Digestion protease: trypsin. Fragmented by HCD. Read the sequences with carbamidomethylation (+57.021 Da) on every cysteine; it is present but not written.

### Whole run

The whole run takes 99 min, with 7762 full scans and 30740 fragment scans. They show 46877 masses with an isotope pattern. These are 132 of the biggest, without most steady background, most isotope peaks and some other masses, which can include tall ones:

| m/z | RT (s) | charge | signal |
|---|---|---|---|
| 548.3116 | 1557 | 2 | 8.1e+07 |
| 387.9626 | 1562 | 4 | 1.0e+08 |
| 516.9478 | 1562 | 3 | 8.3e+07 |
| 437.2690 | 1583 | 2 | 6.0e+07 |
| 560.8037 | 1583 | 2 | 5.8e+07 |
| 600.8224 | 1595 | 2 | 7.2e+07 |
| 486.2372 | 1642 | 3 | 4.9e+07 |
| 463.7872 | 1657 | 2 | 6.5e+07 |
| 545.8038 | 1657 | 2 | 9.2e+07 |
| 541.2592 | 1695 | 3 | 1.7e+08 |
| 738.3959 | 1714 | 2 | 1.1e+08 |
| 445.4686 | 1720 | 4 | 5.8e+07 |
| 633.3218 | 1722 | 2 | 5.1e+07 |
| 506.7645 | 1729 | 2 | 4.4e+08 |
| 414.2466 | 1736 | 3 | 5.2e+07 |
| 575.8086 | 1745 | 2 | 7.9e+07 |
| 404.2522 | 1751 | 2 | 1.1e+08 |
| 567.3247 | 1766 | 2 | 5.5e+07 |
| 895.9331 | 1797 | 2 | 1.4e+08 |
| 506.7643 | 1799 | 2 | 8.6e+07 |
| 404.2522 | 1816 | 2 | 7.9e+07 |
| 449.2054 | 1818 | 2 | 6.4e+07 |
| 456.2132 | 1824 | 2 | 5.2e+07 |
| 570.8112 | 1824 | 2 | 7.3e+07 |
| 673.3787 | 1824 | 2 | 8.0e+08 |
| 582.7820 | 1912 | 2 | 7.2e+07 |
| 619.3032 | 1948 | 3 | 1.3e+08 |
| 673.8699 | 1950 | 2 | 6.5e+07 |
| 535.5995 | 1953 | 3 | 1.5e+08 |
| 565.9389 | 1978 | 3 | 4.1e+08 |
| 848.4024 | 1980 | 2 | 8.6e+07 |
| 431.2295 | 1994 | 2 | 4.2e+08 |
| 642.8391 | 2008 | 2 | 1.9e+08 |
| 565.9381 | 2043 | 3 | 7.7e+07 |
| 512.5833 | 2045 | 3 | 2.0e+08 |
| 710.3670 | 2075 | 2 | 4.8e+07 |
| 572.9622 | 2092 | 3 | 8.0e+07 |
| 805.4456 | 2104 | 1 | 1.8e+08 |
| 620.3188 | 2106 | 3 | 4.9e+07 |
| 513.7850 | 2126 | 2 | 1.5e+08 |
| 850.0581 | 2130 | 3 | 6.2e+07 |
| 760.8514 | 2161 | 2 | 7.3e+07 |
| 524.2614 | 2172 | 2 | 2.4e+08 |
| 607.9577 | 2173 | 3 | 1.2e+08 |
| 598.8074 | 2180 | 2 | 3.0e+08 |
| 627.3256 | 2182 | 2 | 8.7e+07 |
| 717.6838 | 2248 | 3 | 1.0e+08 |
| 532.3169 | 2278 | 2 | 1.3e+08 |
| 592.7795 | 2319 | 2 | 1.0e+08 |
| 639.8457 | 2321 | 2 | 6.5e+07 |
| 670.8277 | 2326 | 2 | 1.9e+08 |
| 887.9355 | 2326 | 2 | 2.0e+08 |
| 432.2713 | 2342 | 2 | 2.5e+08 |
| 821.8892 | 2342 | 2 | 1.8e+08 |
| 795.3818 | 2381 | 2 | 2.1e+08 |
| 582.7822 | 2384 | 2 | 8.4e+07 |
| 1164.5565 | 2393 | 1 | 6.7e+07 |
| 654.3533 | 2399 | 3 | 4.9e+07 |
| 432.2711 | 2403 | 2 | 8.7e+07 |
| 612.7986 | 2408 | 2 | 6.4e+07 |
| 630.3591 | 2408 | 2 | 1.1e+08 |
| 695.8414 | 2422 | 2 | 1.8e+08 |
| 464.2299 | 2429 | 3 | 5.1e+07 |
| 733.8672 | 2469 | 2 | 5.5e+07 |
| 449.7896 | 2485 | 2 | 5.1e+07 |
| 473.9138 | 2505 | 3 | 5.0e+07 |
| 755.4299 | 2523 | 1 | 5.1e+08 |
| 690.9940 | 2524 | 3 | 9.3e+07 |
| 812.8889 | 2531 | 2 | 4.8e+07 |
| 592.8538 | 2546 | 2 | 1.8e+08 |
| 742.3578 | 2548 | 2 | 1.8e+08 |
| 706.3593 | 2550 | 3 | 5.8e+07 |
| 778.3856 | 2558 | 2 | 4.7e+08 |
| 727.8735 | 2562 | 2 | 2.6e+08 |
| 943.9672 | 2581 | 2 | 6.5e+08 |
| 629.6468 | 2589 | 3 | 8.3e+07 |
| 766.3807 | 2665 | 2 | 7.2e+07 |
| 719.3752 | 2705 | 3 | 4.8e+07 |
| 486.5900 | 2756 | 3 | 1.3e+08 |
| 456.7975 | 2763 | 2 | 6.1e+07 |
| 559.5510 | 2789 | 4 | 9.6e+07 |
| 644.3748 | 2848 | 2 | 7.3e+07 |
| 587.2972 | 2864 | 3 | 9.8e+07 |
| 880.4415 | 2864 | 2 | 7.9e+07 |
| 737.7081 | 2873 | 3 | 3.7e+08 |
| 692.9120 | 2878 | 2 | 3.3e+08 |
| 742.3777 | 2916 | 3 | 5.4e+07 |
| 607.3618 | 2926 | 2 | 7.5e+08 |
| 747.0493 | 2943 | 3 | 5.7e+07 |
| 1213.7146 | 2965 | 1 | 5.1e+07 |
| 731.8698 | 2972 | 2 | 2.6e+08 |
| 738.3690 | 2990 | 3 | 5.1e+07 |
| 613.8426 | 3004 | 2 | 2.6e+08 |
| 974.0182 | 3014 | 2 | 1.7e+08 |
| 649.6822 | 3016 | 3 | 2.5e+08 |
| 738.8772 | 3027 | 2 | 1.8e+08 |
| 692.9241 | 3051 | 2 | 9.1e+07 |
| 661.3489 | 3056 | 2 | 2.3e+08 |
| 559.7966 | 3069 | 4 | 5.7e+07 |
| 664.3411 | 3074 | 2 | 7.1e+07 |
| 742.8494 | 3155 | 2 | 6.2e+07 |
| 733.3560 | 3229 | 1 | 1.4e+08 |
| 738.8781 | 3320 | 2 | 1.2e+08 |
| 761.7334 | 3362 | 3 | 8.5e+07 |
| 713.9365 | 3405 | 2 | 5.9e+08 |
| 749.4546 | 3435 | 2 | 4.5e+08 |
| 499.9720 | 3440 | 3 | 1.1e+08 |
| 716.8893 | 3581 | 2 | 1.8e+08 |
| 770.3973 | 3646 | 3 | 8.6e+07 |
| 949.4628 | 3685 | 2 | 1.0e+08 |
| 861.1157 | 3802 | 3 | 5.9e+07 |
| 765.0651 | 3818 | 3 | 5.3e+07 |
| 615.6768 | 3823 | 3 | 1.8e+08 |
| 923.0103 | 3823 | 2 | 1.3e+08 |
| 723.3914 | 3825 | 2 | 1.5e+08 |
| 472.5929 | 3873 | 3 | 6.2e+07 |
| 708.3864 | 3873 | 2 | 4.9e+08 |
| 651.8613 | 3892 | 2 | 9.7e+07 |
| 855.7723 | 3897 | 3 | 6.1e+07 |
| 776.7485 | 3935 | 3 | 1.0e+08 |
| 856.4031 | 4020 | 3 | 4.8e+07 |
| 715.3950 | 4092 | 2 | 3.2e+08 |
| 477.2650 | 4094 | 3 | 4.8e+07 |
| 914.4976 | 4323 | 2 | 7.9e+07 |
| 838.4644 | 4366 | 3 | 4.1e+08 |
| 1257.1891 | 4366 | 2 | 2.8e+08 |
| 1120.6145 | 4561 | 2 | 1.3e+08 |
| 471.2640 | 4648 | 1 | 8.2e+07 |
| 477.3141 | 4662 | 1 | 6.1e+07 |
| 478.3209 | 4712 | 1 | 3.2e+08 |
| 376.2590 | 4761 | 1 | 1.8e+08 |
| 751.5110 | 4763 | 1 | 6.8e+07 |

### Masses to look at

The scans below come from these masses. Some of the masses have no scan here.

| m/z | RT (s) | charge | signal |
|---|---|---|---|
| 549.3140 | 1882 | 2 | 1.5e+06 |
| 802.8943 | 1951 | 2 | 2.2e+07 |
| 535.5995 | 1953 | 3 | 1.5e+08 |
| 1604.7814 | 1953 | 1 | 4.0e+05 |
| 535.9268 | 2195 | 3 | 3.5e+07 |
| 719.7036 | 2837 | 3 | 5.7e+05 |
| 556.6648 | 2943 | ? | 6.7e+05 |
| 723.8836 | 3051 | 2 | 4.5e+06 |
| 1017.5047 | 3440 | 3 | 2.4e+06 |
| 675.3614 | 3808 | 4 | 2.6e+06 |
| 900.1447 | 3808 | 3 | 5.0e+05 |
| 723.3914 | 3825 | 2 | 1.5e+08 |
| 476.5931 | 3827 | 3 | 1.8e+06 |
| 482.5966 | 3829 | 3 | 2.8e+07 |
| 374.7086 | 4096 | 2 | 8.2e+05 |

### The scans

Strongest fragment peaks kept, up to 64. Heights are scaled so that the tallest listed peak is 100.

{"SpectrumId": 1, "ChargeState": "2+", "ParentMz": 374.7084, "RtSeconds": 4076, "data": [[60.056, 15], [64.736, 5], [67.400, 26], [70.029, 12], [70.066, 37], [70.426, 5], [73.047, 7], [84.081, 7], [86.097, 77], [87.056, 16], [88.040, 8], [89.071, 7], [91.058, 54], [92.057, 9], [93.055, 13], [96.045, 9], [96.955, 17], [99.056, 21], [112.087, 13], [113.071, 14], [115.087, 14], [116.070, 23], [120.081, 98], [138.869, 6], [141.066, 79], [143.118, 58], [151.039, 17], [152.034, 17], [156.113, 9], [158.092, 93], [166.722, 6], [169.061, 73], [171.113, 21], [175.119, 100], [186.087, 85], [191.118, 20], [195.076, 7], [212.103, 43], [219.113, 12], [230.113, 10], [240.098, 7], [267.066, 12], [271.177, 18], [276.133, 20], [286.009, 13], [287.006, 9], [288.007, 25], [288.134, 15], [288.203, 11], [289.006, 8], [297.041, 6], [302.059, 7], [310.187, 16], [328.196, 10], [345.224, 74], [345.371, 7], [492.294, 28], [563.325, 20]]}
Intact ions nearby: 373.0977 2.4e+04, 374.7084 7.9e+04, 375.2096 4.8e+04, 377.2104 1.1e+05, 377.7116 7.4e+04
Candidates:
* ANAFGLR [almost certain]
Ions assigned: 86.10 [immonium L/I] | 87.06 [immonium N] | 112.09 [immonium R-NH3] | 120.08 [immonium F] | 143.12 [internal-GL-CO] | 158.09 [a2] | 169.06 [b2-NH3] | 171.11 [internal-GL] | 175.12 [y1] | 186.09 [b2] | 191.12 [internal-AF-CO] | 219.11 [internal-AF] | 240.10 [b3-NH3] | 271.18 [y2-NH3] | 276.13 [internal-AFG] | 288.20 [y2] | 328.20 [y3-NH3] | 345.22 [y3] | 492.29 [y4] | 563.33 [y5]

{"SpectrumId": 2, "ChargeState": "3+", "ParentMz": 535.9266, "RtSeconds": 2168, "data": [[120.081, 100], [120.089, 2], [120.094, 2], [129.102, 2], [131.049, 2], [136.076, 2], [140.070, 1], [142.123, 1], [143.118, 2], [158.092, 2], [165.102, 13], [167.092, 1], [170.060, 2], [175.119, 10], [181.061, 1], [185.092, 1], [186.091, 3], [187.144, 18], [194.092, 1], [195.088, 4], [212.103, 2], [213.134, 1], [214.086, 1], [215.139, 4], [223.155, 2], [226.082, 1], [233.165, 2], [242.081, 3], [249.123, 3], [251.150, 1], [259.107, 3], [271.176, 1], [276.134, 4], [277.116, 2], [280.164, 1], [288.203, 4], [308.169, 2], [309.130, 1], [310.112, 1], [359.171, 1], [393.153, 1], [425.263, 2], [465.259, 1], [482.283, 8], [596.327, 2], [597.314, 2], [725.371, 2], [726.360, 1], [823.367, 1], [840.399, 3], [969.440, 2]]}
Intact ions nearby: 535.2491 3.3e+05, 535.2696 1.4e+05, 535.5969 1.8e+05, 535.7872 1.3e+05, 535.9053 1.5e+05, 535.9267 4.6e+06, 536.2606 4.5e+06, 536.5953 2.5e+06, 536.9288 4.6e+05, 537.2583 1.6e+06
Candidates:
* FQTLFENEN(deam)GHIR [more likely than not]
* FQTLFEN(deam)ENGHIR [less likely]
Too few site-determining ions to place the modification firmly.
Ions assigned, assuming the first: 120.08 [immonium F] | 158.09 [y1-NH3] | 167.09 [internal-GH-CO] | 175.12 [y1] | 187.14 [internal-TL-CO] | 195.09 [internal-GH] | 213.13 [y3++] | 215.14 [internal-TL] | 223.16 [internal-HI-CO] | 249.12 [internal-FE-CO] | 251.15 [internal-HI] | 259.11 [b2-NH3] | 271.18 [y2-NH3] | 276.13 [b2] | 277.12 [internal-FE] | 288.20 [y2] | 308.17 [internal-GHI] | 310.11 [internal-N(deam)GH] | 359.17 [b3-H2O] | 425.26 [y3] | 465.26 [y4-NH3] | 482.28 [y4] | 597.31 [y5] | 726.36 [y6] | 823.37 [y7-NH3] | 840.40 [y7] | 969.44 [y8]

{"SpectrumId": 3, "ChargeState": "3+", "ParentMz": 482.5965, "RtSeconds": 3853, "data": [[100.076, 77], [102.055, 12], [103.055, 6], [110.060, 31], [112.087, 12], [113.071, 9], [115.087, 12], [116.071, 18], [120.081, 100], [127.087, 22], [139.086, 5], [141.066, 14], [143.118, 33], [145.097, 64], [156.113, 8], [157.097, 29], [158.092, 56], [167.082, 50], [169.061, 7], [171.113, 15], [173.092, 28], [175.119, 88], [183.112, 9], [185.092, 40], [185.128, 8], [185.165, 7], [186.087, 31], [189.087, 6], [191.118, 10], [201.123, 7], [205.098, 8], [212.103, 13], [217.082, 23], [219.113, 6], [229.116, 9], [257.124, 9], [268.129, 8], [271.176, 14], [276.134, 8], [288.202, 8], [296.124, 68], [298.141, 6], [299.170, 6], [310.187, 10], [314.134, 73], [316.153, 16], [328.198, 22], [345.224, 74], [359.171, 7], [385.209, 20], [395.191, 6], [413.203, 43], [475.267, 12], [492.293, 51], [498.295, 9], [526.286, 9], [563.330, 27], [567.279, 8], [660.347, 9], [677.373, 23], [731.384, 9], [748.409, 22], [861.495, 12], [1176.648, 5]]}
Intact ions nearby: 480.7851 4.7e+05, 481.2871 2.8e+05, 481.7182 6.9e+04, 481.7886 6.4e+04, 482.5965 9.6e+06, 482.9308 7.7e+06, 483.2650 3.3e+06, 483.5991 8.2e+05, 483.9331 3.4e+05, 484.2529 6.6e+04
Against scan 1, this peptide measures about 697.37 Da heavier. Shared peaks include scan 1's y1, y2, y3, y4 and y5.
Candidates:
* ATPSEVLANAFGLR [almost certain]
Ions assigned: 102.06 [immonium E] | 112.09 [immonium R-NH3] | 120.08 [immonium F] | 143.12 [internal-GL-CO] | 145.10 [a2] | 157.10 [internal-PS-CO] | 158.09 [y1-NH3] | 167.08 [internal-PS-H2O] | 171.11 [internal-GL] | 173.09 [b2] | 175.12 [y1] | 185.09 [internal-PS] | 185.13 [internal-LA] | 186.09 [internal-AN] | 189.09 [internal-SE-CO] | 191.12 [internal-AF-CO] | 201.12 [internal-EV-CO] | 205.10 [internal-FG] | 217.08 [internal-SE] | 219.11 [internal-AF] | 229.12 [internal-EV] | 257.12 [internal-ANA] | 271.18 [y2-NH3] | 276.13 [internal-AFG] | 288.20 [y2] | 296.12 [internal-PSE-H2O] | 298.14 [internal-SEV-H2O] | 299.17 [internal-LAN] | 314.13 [internal-PSE] | 316.15 [internal-SEV] | 328.20 [y3-NH3] | 345.22 [y3] | 413.20 [internal-PSEV] | 475.27 [y4-NH3] | 492.29 [y4] | 526.29 [internal-PSEVL] | 563.33 [y5] | 567.28 [b6-H2O] | 660.35 [y6-NH3] | 677.37 [y6] | 731.38 [y7-NH3] | 748.41 [y7] | 861.50 [y8] | 1176.65 [y11]

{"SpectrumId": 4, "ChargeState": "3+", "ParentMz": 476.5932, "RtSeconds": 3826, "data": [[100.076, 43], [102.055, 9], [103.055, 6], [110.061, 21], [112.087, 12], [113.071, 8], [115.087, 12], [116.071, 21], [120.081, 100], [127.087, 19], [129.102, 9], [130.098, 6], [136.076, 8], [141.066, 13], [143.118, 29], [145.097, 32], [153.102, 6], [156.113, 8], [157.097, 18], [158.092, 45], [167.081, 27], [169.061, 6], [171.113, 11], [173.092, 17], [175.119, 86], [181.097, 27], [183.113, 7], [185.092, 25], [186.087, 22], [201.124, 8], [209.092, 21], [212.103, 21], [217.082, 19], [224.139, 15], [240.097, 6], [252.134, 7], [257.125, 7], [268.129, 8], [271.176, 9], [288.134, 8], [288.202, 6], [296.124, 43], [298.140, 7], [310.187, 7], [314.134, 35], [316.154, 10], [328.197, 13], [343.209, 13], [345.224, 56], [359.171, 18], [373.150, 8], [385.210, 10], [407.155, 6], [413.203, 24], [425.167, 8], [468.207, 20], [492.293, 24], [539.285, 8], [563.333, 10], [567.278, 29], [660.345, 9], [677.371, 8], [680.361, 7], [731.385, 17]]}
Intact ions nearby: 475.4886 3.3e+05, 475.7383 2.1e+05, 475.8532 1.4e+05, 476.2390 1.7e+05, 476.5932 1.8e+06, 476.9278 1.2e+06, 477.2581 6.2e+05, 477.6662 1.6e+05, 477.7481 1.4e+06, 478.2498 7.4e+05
Candidates:
* ATPS(-h2o)EVLANAFGLR [about even]
* ATPSE(-h2o)VLANAFGLR [less likely]
* AT(-h2o)PSEVLANAFGLR [less likely]
Too few site-determining ions to place the modification firmly.
Ions assigned, assuming the first: 102.06 [immonium E] | 112.09 [immonium R-NH3] | 120.08 [immonium F] | 143.12 [internal-GL-CO] | 145.10 [a2] | 158.09 [y1-NH3] | 167.08 [internal-PS(-h2o)] | 171.11 [internal-GL] | 173.09 [b2] | 175.12 [y1] | 186.09 [internal-AN] | 252.13 [b3-H2O] | 257.13 [internal-ANA] | 268.13 [internal-TPS(-h2o)] | 271.18 [y2-NH3] | 288.20 [y2] | 296.12 [internal-PS(-h2o)E] | 298.14 [internal-S(-h2o)EV] | 328.20 [y3-NH3] | 345.22 [y3] | 468.21 [b5] | 492.29 [y4] | 539.29 [a6] | 563.33 [y5] | 567.28 [b6] | 660.35 [y6-NH3] | 677.37 [y6] | 680.36 [b7] | 731.39 [y7-NH3]

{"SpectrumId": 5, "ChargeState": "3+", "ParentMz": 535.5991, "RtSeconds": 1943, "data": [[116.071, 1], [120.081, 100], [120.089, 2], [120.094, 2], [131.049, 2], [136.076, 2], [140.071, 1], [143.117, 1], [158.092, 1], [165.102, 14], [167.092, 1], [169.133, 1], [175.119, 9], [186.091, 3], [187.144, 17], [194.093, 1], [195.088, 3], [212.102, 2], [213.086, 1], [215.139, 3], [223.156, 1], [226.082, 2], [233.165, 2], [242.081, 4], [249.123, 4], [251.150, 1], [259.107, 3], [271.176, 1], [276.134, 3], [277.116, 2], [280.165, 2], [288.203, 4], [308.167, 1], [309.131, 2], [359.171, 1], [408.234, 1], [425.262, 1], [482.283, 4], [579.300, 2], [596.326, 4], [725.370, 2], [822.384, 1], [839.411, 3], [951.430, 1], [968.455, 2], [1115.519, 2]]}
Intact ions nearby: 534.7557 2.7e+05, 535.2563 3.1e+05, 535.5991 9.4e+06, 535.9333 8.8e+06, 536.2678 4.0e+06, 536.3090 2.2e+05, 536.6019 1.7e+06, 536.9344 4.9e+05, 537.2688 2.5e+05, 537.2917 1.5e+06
Candidates:
* FQTLFENENGHIR [almost certain]
Ions assigned: 120.08 [immonium F] | 158.09 [y1-NH3] | 167.09 [internal-GH-CO] | 175.12 [y1] | 187.14 [internal-TL-CO] | 195.09 [internal-GH] | 215.14 [internal-TL] | 223.16 [internal-HI-CO] | 249.12 [internal-FE-CO] | 251.15 [internal-HI] | 259.11 [b2-NH3] | 271.18 [y2-NH3] | 276.13 [b2] | 277.12 [internal-FE] | 288.20 [y2] | 309.13 [internal-NGH] | 359.17 [b3-H2O] | 408.23 [y3-NH3] | 425.26 [y3] | 482.28 [y4] | 579.30 [y5-NH3] | 596.33 [y5] | 725.37 [y6] | 822.38 [y7-NH3] | 839.41 [y7] | 951.43 [y8-NH3] | 968.46 [y8] | 1115.52 [y9]

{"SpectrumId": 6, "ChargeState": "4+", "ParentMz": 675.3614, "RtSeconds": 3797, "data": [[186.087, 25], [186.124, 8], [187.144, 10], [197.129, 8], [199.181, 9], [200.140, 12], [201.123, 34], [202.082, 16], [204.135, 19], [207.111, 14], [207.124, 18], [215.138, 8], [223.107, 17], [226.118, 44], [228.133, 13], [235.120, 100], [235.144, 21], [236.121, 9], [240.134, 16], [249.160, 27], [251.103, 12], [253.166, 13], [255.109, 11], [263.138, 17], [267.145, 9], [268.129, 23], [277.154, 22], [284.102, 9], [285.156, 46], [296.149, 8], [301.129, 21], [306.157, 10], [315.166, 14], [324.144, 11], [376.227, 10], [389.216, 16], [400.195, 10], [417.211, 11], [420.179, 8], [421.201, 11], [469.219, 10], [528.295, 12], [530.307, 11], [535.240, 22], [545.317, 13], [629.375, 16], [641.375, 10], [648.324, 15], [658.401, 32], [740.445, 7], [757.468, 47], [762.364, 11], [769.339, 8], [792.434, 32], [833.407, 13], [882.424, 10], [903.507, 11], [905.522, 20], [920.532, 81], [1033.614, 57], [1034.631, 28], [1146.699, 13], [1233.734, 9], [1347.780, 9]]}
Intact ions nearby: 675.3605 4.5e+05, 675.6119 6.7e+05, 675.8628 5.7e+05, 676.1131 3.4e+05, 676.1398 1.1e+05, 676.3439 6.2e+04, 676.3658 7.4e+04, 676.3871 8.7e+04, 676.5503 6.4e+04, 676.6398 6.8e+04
Candidates:
* NGIYAPHWNINANSLLYVIRGQGK [highly likely]
Ions assigned: 186.12 [y2-H2O] | 204.14 [y2] | 267.15 [b3-H2O] | 268.13 [b3-NH3] | 285.16 [b3] | 306.16 [internal-APH] | 315.17 [y3-NH3] | 389.22 [y4] | 421.20 [internal-PHW] | 469.22 [internal-YAPH] | 528.30 [y5-NH3] | 535.24 [internal-PHWN] | 545.32 [y5] | 641.38 [y6-NH3] | 648.32 [internal-PHWNI] | 658.40 [y6] | 740.45 [y7-NH3] | 757.47 [y7] | 762.36 [internal-PHWNIN] | 833.41 [b15++] | 903.51 [y8-NH3] | 920.53 [y8] | 1033.61 [y9] | 1146.70 [y10] | 1233.73 [y11] | 1347.78 [y12]

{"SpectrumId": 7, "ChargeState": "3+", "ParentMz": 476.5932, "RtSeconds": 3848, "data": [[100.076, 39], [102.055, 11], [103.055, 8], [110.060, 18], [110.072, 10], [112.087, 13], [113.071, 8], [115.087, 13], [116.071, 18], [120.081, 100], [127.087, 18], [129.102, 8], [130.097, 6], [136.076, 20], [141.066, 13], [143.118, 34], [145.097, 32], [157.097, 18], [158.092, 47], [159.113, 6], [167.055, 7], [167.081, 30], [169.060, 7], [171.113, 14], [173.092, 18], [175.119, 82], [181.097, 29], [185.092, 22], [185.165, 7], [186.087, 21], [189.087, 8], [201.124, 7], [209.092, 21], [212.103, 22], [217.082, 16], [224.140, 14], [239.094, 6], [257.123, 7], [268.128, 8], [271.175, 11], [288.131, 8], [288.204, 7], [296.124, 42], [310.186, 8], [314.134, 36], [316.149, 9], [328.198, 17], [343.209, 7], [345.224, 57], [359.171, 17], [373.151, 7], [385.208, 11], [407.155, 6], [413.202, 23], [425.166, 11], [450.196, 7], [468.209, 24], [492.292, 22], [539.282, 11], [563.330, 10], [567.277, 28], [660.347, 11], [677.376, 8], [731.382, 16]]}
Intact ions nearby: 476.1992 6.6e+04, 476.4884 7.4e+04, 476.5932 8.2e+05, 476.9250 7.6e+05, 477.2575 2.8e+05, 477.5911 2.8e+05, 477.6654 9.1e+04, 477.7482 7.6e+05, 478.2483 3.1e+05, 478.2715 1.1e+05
Candidates:
* ATPS(-h2o)EVLANAFGLR [about even]
* ATPSE(-h2o)VLANAFGLR [less likely]
* AT(-h2o)PSEVLANAFGLR [less likely]
Too few site-determining ions to place the modification firmly.
Ions assigned, assuming the first: 102.06 [immonium E] | 112.09 [immonium R-NH3] | 120.08 [immonium F] | 143.12 [internal-GL-CO] | 145.10 [a2] | 158.09 [y1-NH3] | 167.08 [internal-PS(-h2o)] | 171.11 [internal-GL] | 173.09 [b2] | 175.12 [y1] | 186.09 [internal-AN] | 257.12 [internal-ANA] | 268.13 [internal-TPS(-h2o)] | 271.18 [y2-NH3] | 288.20 [y2] | 296.12 [internal-PS(-h2o)E] | 328.20 [y3-NH3] | 345.22 [y3] | 450.20 [b5-H2O] | 468.21 [b5] | 492.29 [y4] | 539.28 [a6] | 563.33 [y5] | 567.28 [b6] | 660.35 [y6-NH3] | 677.38 [y6] | 731.38 [y7-NH3]

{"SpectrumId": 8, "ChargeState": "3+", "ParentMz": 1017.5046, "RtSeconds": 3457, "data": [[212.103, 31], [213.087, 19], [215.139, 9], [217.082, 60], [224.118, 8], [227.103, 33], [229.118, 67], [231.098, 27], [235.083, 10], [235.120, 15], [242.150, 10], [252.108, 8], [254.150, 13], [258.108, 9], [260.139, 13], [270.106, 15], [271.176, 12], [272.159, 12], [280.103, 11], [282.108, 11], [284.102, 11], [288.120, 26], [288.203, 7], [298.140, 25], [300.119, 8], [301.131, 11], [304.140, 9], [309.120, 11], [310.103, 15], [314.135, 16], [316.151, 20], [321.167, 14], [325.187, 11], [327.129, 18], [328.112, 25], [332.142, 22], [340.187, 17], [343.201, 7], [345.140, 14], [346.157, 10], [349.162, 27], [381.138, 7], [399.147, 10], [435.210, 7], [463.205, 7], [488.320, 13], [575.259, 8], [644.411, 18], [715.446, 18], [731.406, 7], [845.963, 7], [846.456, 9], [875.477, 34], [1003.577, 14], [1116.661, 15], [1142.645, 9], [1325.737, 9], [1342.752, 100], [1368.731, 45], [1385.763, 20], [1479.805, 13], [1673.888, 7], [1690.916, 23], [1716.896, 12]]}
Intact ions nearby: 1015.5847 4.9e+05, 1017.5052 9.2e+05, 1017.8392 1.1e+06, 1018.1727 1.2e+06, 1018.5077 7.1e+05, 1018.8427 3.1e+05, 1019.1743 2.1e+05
Candidates: not identified

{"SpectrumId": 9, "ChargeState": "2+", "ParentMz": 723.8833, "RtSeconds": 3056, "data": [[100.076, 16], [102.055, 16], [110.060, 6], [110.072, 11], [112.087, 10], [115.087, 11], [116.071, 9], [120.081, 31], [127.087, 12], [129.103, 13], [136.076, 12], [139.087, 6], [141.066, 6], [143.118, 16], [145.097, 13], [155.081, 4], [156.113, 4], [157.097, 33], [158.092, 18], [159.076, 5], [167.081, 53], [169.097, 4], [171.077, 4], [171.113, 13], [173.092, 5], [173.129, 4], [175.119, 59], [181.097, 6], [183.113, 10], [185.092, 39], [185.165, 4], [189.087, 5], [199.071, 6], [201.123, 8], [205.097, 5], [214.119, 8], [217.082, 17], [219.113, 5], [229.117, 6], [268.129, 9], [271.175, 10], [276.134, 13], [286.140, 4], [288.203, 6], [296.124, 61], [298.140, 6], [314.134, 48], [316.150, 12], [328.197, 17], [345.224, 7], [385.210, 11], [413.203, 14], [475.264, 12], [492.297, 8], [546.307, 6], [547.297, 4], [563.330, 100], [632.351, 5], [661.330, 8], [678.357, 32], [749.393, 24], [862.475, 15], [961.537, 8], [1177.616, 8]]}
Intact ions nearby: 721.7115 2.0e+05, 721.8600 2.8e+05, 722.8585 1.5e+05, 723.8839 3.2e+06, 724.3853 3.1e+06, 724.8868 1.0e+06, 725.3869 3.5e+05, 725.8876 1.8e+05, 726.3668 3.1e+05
Relative to scan 3, this peptide measures about 0.98 Da heavier. The peaks in common include scan 3's b2, y1, y2, y3, y4 and y5. Moved by the same mass: that scan's y6 to 678.36, y7 to 749.39, y8 to 862.48, y11 to 1177.62.
Candidates:
* ATPSEVLAN(deam)AFGLR [almost certain]
Ions assigned: 102.06 [immonium E] | 112.09 [immonium R-NH3] | 120.08 [immonium F] | 143.12 [internal-GL-CO] | 145.10 [a2] | 155.08 [b2-H2O] | 157.10 [internal-PS-CO] | 158.09 [y1-NH3] | 167.08 [internal-PS-H2O] | 171.11 [internal-GL] | 173.09 [b2] | 175.12 [y1] | 185.09 [internal-PS] | 189.09 [internal-SE-CO] | 199.07 [internal-SE-H2O] | 201.12 [internal-EV-CO] | 205.10 [internal-FG] | 217.08 [internal-SE] | 219.11 [internal-AF] | 229.12 [internal-EV] | 268.13 [internal-TPS-H2O] | 271.18 [y2-NH3] | 276.13 [internal-AFG] | 286.14 [internal-TPS] | 288.20 [y2] | 296.12 [internal-PSE-H2O] | 298.14 [internal-SEV-H2O] | 314.13 [internal-PSE] | 316.15 [internal-SEV] | 328.20 [y3-NH3] | 345.22 [y3] | 413.20 [internal-PSEV] | 475.26 [y4-NH3] | 492.30 [y4] | 546.31 [y5-NH3] | 563.33 [y5] | 661.33 [y6-NH3] | 678.36 [y6] | 749.39 [y7] | 862.48 [y8] | 961.54 [y9] | 1177.62 [y11]

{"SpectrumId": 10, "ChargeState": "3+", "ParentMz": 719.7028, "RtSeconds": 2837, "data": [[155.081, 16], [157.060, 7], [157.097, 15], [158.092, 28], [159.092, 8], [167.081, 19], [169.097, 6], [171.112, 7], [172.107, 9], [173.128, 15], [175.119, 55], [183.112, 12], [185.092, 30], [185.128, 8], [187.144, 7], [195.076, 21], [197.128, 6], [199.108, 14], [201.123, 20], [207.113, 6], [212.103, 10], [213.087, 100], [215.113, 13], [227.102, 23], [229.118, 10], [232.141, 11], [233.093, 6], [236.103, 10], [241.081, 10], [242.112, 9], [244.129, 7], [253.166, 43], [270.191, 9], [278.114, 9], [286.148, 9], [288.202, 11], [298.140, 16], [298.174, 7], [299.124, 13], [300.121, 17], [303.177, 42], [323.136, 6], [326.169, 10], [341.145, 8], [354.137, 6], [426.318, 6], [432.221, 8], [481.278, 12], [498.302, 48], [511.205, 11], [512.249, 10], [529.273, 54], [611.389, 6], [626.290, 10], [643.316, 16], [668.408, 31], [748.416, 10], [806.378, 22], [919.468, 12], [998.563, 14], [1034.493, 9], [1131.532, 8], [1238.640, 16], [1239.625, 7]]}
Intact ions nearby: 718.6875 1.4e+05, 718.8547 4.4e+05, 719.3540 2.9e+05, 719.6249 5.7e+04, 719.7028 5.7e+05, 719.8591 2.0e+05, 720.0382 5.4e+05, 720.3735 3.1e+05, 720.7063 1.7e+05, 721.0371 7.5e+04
Candidates:
* LRLN(deam)IGPSSSPDIYNPEAGR [highly likely]
Ions assigned: 155.08 [internal-GP] | 157.10 [internal-PS-CO] | 158.09 [y1-NH3] | 167.08 [internal-PS-H2O] | 171.11 [internal-IG] | 175.12 [y1] | 185.09 [internal-PS] | 199.11 [internal-PE-CO] | 201.12 [internal-LN(deam)-CO] | 212.10 [internal-NP] | 213.09 [internal-PD] | 215.11 [y2-NH3] | 227.10 [internal-PE] | 229.12 [internal-LN(deam)] | 232.14 [y2] | 242.11 [internal-GPS] | 253.17 [b2-NH3] | 270.19 [b2] | 278.11 [internal-YN] | 286.15 [y3-NH3] | 298.14 [internal-PEA] | 300.12 [internal-SPD] | 303.18 [y3] | 323.14 [internal-NPE-H2O] | 326.17 [internal-PDI] | 341.15 [internal-NPE] | 432.22 [y4] | 481.28 [b4-NH3] | 498.30 [b4] | 512.25 [y5-NH3] | 529.27 [y5] | 611.39 [b5] | 626.29 [y6-NH3] | 643.32 [y6] | 668.41 [b6] | 806.38 [y7] | 919.47 [y8] | 1034.49 [y9] | 1131.53 [y10] | 1238.64 [b12]

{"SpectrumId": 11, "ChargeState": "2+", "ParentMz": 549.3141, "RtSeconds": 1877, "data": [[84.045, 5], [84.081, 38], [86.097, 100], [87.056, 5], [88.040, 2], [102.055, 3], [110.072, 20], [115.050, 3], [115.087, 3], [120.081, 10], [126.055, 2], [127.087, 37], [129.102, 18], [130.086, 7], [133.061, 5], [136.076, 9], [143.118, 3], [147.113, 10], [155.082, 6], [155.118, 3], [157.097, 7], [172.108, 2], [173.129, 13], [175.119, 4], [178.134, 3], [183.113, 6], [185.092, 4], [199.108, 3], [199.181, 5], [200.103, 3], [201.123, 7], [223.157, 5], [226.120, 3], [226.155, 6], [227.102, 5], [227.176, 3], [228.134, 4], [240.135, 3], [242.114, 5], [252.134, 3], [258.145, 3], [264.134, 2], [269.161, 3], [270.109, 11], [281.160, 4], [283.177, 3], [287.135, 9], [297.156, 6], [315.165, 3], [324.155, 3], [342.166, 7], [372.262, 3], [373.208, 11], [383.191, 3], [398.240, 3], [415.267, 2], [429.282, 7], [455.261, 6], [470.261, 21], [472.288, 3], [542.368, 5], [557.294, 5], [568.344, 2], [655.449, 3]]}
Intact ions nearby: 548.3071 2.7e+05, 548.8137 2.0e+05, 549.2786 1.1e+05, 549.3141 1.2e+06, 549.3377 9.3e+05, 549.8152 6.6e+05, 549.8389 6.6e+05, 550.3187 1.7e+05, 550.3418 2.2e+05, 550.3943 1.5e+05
Candidates:
* GGLSIISPPEK [almost certain]
Ions assigned: 84.05 [immonium E-H2O] | 84.08 [immonium K-NH3] | 86.10 [immonium L/I] | 87.06 [a2] | 102.06 [immonium E] | 115.05 [b2] | 129.10 [y1-H2O] | 130.09 [y1-NH3] | 147.11 [y1] | 228.13 [b3] | 258.15 [y2-H2O] | 297.16 [b4-H2O] | 315.17 [b4] | 324.16 [internal-PPE] | 373.21 [y3] | 470.26 [y4] | 557.29 [y5]

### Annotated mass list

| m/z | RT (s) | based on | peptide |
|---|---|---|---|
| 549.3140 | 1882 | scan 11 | GGLSIISPPEK |
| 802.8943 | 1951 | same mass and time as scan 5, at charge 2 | FQTLFENENGHIR |
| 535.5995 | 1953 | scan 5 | FQTLFENENGHIR |
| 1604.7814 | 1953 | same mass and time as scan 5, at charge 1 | FQTLFENENGHIR |
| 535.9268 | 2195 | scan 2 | FQTLFENEN(deam)GHIR (site uncertain) |
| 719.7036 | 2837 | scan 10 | LRLN(deam)IGPSSSPDIYNPEAGR |
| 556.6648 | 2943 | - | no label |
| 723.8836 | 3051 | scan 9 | ATPSEVLAN(deam)AFGLR |
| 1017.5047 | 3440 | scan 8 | no label |
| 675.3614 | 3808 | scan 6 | NGIYAPHWNINANSLLYVIRGQGK |
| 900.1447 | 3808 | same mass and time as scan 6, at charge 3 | NGIYAPHWNINANSLLYVIRGQGK |
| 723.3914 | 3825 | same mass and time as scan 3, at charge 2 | ATPSEVLANAFGLR |
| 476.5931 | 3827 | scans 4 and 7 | ATPS(-h2o)EVLANAFGLR (site uncertain) |
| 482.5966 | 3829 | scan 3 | ATPSEVLANAFGLR |
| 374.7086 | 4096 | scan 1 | ANAFGLR |